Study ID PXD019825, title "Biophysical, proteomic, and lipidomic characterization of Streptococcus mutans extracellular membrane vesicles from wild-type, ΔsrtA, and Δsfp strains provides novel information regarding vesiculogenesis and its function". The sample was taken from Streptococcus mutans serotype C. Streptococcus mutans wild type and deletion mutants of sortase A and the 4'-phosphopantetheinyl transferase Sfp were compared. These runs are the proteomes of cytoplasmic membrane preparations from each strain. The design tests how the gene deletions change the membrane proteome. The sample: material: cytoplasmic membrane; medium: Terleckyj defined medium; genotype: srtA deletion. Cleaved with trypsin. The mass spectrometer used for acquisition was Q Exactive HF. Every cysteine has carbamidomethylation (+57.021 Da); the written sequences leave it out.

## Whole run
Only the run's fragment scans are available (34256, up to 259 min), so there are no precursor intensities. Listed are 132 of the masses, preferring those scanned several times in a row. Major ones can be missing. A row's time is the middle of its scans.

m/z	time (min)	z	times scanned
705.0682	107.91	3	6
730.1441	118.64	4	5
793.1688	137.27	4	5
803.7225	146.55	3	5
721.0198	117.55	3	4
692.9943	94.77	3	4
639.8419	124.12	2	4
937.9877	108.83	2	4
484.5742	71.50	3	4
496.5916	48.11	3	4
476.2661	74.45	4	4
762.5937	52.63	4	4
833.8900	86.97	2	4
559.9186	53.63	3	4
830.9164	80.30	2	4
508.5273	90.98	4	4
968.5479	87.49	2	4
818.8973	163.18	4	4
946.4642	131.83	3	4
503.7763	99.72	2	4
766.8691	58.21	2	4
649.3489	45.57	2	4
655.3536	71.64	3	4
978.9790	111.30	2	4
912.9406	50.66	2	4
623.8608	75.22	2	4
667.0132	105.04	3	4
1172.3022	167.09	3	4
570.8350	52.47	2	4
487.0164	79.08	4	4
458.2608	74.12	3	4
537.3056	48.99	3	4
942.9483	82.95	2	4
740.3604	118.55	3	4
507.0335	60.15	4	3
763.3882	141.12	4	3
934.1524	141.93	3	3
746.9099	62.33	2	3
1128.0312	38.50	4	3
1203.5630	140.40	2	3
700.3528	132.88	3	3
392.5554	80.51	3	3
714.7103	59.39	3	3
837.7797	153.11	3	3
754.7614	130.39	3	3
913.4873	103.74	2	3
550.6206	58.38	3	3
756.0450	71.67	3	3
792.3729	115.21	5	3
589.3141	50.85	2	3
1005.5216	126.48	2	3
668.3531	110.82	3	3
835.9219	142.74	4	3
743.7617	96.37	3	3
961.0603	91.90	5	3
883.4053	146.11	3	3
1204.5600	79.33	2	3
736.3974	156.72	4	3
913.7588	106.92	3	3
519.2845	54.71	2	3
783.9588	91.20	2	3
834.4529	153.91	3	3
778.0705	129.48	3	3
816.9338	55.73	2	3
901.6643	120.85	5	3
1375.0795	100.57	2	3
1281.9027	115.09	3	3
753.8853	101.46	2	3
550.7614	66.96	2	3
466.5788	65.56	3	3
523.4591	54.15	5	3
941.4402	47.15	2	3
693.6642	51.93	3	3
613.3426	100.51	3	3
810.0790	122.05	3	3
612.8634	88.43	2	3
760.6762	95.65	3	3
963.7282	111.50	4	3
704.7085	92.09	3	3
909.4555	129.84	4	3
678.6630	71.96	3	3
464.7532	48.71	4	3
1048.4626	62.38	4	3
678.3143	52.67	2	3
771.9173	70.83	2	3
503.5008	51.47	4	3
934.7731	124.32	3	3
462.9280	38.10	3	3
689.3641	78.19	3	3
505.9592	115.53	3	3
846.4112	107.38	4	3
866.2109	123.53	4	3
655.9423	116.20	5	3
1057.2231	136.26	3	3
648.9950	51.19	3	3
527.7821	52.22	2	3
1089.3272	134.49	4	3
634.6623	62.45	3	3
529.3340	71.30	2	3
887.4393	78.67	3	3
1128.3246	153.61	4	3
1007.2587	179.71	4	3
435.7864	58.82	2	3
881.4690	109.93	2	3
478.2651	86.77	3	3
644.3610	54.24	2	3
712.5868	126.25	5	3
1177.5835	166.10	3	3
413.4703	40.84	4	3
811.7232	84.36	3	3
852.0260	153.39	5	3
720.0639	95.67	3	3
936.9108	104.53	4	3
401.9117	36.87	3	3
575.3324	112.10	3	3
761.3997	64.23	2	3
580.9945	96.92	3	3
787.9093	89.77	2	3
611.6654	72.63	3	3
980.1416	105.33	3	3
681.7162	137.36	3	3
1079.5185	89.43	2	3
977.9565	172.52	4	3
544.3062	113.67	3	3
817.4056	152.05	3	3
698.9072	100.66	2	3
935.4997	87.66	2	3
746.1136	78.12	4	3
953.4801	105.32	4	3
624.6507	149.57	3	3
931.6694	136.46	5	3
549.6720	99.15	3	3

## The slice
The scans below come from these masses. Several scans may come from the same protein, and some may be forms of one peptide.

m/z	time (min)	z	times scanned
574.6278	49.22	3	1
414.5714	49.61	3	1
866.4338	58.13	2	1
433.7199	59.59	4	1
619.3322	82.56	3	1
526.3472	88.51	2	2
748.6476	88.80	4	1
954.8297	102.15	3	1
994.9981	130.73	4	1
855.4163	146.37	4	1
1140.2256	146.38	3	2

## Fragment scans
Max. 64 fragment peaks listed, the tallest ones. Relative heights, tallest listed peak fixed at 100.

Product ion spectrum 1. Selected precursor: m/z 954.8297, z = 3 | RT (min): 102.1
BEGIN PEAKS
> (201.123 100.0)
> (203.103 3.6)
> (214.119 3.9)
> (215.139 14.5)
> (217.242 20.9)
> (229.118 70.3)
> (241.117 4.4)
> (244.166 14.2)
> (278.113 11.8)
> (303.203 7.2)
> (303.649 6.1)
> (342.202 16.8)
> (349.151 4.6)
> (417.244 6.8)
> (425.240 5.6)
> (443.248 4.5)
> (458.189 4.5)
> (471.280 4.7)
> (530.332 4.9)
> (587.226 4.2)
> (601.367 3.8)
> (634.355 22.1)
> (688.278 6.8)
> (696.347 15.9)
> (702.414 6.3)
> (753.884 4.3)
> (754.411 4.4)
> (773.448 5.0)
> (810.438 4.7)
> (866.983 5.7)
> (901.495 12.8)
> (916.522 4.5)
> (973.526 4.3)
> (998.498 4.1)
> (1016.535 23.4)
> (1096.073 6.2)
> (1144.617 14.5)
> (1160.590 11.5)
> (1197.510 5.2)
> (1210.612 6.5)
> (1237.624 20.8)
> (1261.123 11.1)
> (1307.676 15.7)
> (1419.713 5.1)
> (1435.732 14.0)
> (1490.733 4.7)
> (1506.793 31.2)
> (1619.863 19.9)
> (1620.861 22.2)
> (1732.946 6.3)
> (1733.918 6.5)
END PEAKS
Top hit: DILTTEDENVIIAQYKDQATALNGVK (0.99)
Protein: Phosphoribosylaminoimidazole-succinocarboxamide synthase (purC, Q8DWL6)
Fragment matches: 303.20 y3 +GVK, 417.24 y4 +N, 530.33 y5 +L, 601.37 y6 +A, 702.41 y7 +T, 773.45 y8 +A, 901.50 y9 +Q, 1016.54 y10 +D, 1144.62 y11 +K, 1307.68 y12 +Y, 1435.73 y13 +Q, 1506.79 y14 +A, 753.88 y14 2+, 1619.86 y15 +I, 810.44 y15 2+, 1732.95 y16 +I, 866.98 y16 2+, 916.52 y17 2+ +V, 973.53 y18 2+ +N, 1210.61 y22 2+, 1261.12 y23 2+ +T, 229.12 b2 +DI, 342.20 b3 +L, 443.25 b4 +T, 425.24 b4-H2O, 201.12 a2, 203.10 int TT, 214.12 int NV, 215.14 int LT, 458.19 int DENV, 1620.86 y15 isotope

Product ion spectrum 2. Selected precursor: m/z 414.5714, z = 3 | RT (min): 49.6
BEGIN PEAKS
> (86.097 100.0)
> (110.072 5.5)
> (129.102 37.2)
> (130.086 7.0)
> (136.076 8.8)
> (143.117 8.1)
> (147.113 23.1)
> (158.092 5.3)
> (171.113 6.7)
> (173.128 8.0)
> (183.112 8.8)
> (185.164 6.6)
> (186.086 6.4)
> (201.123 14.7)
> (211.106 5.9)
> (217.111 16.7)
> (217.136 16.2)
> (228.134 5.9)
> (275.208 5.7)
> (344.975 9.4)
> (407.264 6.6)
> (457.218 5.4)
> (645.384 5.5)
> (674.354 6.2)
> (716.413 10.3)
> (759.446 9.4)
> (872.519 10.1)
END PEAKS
Top hit: LNAAGVATHFIK (0.90)
Protein: Phosphoribosylaminoimidazole-succinocarboxamide synthase (purC, Q8DWL6)
Fragment matches: 147.11 y1 +K, 407.26 y3 +FI, 716.41 y6 +ATH, 228.13 b2 +LN, 129.10 y1-H2O, 130.09 y1-NH3, 211.11 b2-NH3, 143.12 int VA-CO, 158.09 int NA-CO, 171.11 int VA, 186.09 int NA, 457.22 int ATHF, 86.10 L/I immonium, 110.07 H immonium

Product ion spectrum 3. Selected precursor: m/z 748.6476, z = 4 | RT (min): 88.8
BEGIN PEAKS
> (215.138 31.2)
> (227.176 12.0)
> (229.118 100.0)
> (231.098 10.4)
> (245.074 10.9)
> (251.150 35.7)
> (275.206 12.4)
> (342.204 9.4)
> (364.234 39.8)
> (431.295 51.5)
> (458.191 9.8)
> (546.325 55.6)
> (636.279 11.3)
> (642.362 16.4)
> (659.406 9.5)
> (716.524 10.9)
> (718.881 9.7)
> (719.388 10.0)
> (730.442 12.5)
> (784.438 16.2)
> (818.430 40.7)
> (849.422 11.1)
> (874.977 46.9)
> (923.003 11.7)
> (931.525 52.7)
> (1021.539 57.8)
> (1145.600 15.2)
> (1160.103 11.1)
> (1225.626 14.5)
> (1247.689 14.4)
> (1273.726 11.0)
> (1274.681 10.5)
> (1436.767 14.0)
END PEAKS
Compared with scan 1, this peptide measures about 129.09 Da heavier. Recurring here: scan 1's b2 and b3. Shifted by that mass, divided by the ion's charge: that scan's y4 to 546.33 (y5 here), y11 to 1273.73 (y12 here), y12 to 1436.77 (y13 here), y14 2+ to 818.43 (y15 2+ here), y15 2+ to 874.98 (y16 2+ here).
Top hit: DILTTEDENVIIAQYKDQATALN[+0.9840]GVKK (0.99)
Protein: Phosphoribosylaminoimidazole-succinocarboxamide synthase (purC, Q8DWL6)
Fragment matches: 275.21 y2 +KK, 431.30 y4 +GV, 546.33 y5 +N[+0.9840], 659.41 y6 +L, 730.44 y7 +A, 1145.60 y11, 1273.73 y12 +K, 1436.77 y13 +Y, 718.88 y13 2+, 818.43 y15 2+ +AQ, 874.98 y16 2+ +I, 931.53 y17 2+ +I, 1160.10 y21 2+, 229.12 b2 +DI, 342.20 b3 +L, 923.00 y17-NH3 2+, 215.14 int LT, 227.18 int IL, 231.10 int TE, 245.07 int ED, 719.39 y13 2+ isotope

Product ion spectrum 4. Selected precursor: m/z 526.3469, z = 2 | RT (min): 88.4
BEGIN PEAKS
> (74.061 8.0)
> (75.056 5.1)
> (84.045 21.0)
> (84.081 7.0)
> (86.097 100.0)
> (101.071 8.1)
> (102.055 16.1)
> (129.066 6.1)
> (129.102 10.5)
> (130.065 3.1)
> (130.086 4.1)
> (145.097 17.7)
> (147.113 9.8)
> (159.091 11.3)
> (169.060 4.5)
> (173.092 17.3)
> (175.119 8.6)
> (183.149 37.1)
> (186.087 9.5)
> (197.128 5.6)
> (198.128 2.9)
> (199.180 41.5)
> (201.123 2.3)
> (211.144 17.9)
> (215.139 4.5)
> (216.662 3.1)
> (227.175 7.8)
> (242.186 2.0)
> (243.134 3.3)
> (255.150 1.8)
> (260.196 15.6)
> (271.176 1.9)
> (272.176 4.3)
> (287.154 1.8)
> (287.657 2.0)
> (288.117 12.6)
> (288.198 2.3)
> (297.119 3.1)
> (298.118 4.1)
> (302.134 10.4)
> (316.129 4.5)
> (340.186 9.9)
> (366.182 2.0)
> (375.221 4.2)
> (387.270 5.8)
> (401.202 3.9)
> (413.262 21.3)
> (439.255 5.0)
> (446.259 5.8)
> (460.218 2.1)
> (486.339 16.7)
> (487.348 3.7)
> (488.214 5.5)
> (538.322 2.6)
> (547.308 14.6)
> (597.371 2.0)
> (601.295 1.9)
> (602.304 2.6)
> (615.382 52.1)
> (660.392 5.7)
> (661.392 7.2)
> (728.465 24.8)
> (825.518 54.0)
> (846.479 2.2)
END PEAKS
Top hit: IIPLEVVLR (0.99)
Protein: Phosphoribosylaminoimidazole-succinocarboxamide synthase (purC, Q8DWL6)
Fragment matches: 175.12 y1 +R, 387.27 y3 +VL, 486.34 y4 +V, 615.38 y5 +E, 728.47 y6 +L, 825.52 y7 +P, 413.26 y7 2+, 227.18 b2 +II, 271.18 y2-NH3, 597.37 y5-H2O, 199.18 a2, 183.15 int IP-CO, 211.14 int IP, 215.14 int LE-CO, 243.13 int LE, 340.19 int PLE, 439.26 int PLEV, 538.32 int PLEVV, 84.05 E-H2O immonium, 86.10 L/I immonium, 102.06 E immonium
Apparently also in the isolation window: TAEWIEGQITADLK/3 at m/z 525.61, with 147.11 y1, 173.09 b2, 260.20 y2, 302.13 b3, 375.22 y3, 446.26 y4, 488.21 b4, 547.31 y5, 601.30 b5, 660.39 y6

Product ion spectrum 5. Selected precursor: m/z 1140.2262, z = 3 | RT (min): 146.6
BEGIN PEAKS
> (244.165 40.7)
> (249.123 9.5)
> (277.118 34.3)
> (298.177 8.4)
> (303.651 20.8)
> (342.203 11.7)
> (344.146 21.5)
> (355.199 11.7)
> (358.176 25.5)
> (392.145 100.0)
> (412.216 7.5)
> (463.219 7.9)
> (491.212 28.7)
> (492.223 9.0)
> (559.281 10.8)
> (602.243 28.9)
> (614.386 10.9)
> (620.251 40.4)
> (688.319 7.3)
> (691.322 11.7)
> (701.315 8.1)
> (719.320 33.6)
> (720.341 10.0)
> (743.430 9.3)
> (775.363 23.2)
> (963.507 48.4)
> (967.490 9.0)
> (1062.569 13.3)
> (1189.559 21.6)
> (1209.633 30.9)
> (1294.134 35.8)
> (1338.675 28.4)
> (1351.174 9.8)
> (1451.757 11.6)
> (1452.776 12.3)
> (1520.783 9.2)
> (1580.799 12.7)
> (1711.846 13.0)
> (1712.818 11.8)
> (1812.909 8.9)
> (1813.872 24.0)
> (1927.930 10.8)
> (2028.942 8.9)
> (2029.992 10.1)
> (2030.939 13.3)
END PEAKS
Top hit: EVFEDVLPISNFTDTMELEFVGYELKEPK (0.98)
Protein: DNA-directed RNA polymerase subunit beta (rpoB, Q8DS46)
Fragment matches: 244.17 y2 +PK, 614.39 y5 +LKE, 743.43 y6 +E, 963.51 y8 +GY, 1062.57 y9 +V, 1209.63 y10 +F, 1338.68 y11 +E, 1451.76 y12 +L, 1580.80 y13 +E, 1711.85 y14 +M, 1812.91 y15 +T, 1927.93 y16 +D, 2028.94 y17 +T, 1294.13 y22 2+, 620.25 b5, 719.32 b6 +V, 355.20 y3-H2O, 358.18 b3-H2O, 602.24 b5-H2O, 701.32 b6-H2O, 691.32 a6, 249.12 int FT, 277.12 int FE, 392.15 int FED, 412.22 int PISN, 463.22 int GYEL, 491.21 int VFED, 559.28 int PISNF

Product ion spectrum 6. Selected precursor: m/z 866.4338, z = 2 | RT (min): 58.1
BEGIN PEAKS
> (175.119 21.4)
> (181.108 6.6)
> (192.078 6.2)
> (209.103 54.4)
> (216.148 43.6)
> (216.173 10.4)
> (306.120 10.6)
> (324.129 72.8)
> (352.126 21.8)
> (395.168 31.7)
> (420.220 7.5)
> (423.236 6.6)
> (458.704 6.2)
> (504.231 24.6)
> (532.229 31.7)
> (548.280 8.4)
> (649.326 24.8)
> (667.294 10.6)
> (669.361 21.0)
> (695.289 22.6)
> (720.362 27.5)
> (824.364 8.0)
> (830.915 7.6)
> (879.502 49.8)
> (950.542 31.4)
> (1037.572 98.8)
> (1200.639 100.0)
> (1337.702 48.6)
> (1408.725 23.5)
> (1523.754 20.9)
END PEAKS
Top hit: AHDAHYSAPIFVTFR (0.99)
Protein: DNA-directed RNA polymerase subunit beta (rpoB, Q8DS46)
Fragment matches: 175.12 y1 +R, 423.24 y3 +TF, 669.36 y5 +FV, 879.50 y7 +PI, 950.54 y8 +A, 1037.57 y9 +S, 1200.64 y10 +Y, 1337.70 y11 +H, 1408.73 y12 +A, 1523.75 y13 +D, 830.92 y14 2+ +H, 209.10 b2 +AH, 324.13 b3 +D, 395.17 b4 +A, 532.23 b5 +H, 695.29 b6 +Y, 306.12 b3-H2O, 181.11 a2, 504.23 a5, 667.29 a6

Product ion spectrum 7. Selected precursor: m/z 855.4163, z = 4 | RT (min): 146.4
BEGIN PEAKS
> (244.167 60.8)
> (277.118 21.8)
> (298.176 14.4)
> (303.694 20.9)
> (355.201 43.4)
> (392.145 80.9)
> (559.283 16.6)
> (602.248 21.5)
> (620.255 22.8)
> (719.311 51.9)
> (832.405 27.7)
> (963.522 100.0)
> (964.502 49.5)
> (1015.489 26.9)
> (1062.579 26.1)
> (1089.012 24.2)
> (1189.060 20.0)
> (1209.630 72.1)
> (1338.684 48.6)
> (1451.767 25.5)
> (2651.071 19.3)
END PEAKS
Same neutral mass as scan 5, in a different charge state and at about the same time. The peaks in common include scan 5's b5, b6, y2, y8, y9, y10, y11 and y12.
Top hit: EVFEDVLPISNFTDTMELEFVGYELKEPK (0.90)
Protein: DNA-directed RNA polymerase subunit beta (rpoB, Q8DS46)
Fragment matches: 244.17 y2 +PK, 963.52 y8, 1062.58 y9 +V, 1209.63 y10 +F, 1338.68 y11 +E, 1451.77 y12 +L, 1189.06 y20 2+, 620.26 b5, 719.31 b6 +V, 832.41 b7 +L, 355.20 y3-H2O, 602.25 b5-H2O, 277.12 int FE, 298.18 int PIS, 392.15 int FED, 559.28 int PISNF

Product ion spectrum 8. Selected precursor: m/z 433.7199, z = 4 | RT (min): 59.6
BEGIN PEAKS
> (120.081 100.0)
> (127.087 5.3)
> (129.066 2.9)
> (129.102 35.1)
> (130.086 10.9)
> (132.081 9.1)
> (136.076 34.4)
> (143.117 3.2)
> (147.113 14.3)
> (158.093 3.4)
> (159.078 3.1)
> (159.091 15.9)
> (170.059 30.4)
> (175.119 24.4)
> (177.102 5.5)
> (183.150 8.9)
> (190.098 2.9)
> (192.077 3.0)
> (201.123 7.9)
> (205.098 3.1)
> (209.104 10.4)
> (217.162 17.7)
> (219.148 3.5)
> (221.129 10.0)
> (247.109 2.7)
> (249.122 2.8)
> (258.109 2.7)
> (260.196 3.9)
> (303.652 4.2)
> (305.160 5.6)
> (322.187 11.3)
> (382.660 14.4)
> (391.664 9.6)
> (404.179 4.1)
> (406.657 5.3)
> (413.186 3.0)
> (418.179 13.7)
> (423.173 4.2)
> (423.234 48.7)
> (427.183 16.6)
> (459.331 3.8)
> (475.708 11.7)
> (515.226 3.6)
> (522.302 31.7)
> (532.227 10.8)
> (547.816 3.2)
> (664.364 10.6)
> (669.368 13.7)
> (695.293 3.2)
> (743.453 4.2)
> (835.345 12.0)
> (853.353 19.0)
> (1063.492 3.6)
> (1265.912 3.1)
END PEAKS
Same neutral mass as scan 6, in a different charge state. Shared peaks include scan 6's b2, b5, b6, y1, y3 and y5.
Top hit: AHDAHYSAPIFVTFR (0.99)
Protein: DNA-directed RNA polymerase subunit beta (rpoB, Q8DS46)
Fragment matches: 175.12 y1 +R, 322.19 y2 +F, 423.23 y3 +T, 522.30 y4 +V, 669.37 y5 +F, 209.10 b2 +AH, 532.23 b5 +DAH, 695.29 b6 +Y, 391.66 b7 2+ +S, 853.35 b8 +A, 427.18 b8 2+, 475.71 b9 2+ +P, 1063.49 b10 +I, 158.09 y1-NH3, 305.16 y2-NH3, 382.66 b7-H2O 2+, 835.35 b8-H2O, 418.18 b8-H2O 2+, 159.08 int SA, 201.12 int VT, 221.13 int TF-CO, 249.12 int TF, 120.08 F immonium, 136.08 Y immonium

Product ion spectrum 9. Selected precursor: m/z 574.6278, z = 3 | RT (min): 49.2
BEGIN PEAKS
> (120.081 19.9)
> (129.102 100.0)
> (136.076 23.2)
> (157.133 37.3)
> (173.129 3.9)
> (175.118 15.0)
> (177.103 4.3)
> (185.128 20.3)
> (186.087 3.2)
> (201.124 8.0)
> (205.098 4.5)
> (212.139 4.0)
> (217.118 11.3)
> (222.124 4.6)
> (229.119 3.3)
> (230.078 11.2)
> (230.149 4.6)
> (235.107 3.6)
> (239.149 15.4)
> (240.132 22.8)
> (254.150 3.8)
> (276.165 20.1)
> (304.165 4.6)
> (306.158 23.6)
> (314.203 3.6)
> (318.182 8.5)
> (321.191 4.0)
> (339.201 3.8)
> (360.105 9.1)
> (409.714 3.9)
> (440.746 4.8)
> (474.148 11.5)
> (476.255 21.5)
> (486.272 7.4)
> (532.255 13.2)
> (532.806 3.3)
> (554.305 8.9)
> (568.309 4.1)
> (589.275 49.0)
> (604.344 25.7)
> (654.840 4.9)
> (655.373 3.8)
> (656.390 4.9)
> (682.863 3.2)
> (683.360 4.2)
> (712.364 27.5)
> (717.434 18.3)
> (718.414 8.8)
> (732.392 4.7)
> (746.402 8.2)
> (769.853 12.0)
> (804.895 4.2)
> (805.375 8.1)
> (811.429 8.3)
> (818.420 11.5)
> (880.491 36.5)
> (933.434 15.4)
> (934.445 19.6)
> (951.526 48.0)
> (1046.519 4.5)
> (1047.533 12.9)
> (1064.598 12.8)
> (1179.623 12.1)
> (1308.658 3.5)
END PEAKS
Top hit: LANDEDIAYIKAETR (0.99)
Protein: Phosphoribosylaminoimidazole-succinocarboxamide synthase (purC, Q8DWL6)
Fragment matches: 175.12 y1 +R, 276.17 y2 +T, 476.26 y4 +AE, 604.34 y5 +K, 717.43 y6 +I, 880.49 y7 +Y, 440.75 y7 2+, 951.53 y8 +A, 1064.60 y9 +I, 532.81 y9 2+, 1179.62 y10 +D, 1308.66 y11 +E, 654.84 y11 2+, 712.36 y12 2+ +D, 804.90 y14 2+ +AN, 185.13 b2 +LA, 157.13 a2, 360.11 int DED, 474.15 int NDED, 136.08 Y immonium

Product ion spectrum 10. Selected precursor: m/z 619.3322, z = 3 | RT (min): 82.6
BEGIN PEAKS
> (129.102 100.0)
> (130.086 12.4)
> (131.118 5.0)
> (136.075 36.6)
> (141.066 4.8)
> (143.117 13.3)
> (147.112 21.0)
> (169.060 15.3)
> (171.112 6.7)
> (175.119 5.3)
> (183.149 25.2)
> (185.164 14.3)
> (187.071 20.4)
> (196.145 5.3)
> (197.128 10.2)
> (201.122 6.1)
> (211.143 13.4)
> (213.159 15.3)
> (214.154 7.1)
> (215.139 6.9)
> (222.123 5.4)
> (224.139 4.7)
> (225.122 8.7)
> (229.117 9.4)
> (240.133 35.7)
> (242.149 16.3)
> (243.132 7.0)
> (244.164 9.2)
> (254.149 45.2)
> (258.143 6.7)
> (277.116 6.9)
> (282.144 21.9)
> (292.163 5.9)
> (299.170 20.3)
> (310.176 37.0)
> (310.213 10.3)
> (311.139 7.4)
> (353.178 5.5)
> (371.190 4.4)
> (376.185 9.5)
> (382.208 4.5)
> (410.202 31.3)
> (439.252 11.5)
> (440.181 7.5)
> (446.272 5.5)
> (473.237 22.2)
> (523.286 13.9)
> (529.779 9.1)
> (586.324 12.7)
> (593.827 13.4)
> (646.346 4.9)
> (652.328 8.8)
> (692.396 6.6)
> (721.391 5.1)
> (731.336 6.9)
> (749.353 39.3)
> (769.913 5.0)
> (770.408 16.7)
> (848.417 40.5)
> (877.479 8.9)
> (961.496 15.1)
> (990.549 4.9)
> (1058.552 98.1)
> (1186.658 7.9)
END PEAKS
Top hit: EGIQLEKPIVEFYYK (0.99)
Protein: Phosphoribosylaminoimidazole-succinocarboxamide synthase (purC, Q8DWL6)
Fragment matches: 147.11 y1 +K, 310.18 y2 +Y, 473.24 y3 +Y, 749.35 y5 +EF, 848.42 y6 +V, 961.50 y7 +I, 1058.55 y8 +P, 529.78 y8 2+, 1186.66 y9 +K, 593.83 y9 2+, 187.07 b2 +EG, 129.10 y1-H2O, 130.09 y1-NH3, 292.16 y2-H2O, 731.34 y5-H2O, 769.91 y12-H2O 2+, 770.41 y12-NH3 2+, 169.06 b2-H2O, 282.14 b3-H2O, 410.20 b4-H2O, 523.29 b5-H2O, 652.33 b6-H2O, 877.48 b8-H2O, 990.55 b9-H2O, 143.12 int GI-CO, 171.11 int GI, 183.15 int PI-CO, 185.16 int IV-CO, 201.12 int VE-CO, 211.14 int PI, 213.16 int IV, 214.15 int IQ-CO, 215.14 int LE-CO, 225.12 int LE-H2O, 229.12 int VE, 240.13 int EK-H2O, 242.15 int IQ, 243.13 int LE, 258.14 int EK, 277.12 int EF, 299.17 int GIQ, 310.21 int PIV, 311.14 int FY, 353.18 int QLE-H2O, 371.19 int QLE, 376.19 int VEF, 439.25 int PIVE, 440.18 int EFY, 586.32 int PIVEF, 136.08 Y immonium

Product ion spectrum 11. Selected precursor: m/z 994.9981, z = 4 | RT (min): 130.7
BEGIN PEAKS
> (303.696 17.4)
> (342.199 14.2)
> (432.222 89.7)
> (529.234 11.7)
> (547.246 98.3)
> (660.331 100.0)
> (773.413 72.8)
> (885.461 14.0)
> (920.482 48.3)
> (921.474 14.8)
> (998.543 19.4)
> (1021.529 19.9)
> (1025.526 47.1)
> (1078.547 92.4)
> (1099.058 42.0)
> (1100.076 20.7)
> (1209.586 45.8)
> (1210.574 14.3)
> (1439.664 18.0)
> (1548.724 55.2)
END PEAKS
Top hit: LINKETGEIKTQEVFFGDFPLMTEMGTFIIN[+0.9840]GAER (0.90)
Protein: DNA-directed RNA polymerase subunit beta (rpoB, Q8DS46)
Fragment matches: 432.22 y4, 547.25 y5 +N[+0.9840], 660.33 y6 +I, 773.41 y7 +I, 920.48 y8 +F, 1021.53 y9 +T, 1078.55 y10 +G, 1209.59 y11 +M, 1439.66 y13 +TE, 885.46 b8, 998.54 b9 +I, 1025.53 b18 2+, 1099.06 b19 2+ +F, 529.23 y5-H2O, 342.20 int IIN[+0.9840]

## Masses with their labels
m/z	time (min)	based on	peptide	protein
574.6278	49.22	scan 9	LANDEDIAYIKAETR	purC
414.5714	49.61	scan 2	LNAAGVATHFIK	purC
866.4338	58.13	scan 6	AHDAHYSAPIFVTFR	rpoB
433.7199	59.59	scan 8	AHDAHYSAPIFVTFR	rpoB
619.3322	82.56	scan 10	EGIQLEKPIVEFYYK	purC
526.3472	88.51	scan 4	IIPLEVVLR	purC
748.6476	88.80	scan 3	DILTTEDENVIIAQYKDQATALN[+0.9840]GVKK	purC
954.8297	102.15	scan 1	DILTTEDENVIIAQYKDQATALNGVK	purC
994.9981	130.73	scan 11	LINKETGEIKTQEVFFGDFPLMTEMGTFIIN[+0.9840]GAER	rpoB
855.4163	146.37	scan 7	EVFEDVLPISNFTDTMELEFVGYELKEPK	rpoB
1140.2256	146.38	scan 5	EVFEDVLPISNFTDTMELEFVGYELKEPK	rpoB

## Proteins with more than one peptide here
- Scans 1, 2, 3, 4, 9 and 10: 6 peptides of Phosphoribosylaminoimidazole-succinocarboxamide synthase (purC, Q8DWL6). These scans cover residues 13-39, 60-71, 85-93, 108-122 and 141-155 of its 235 residues.
- Scans 5, 6, 7, 8 and 11: 3 peptides of DNA-directed RNA polymerase subunit beta (rpoB, Q8DS46). These scans cover residues 47-75 and 83-132 of its 1187 residues.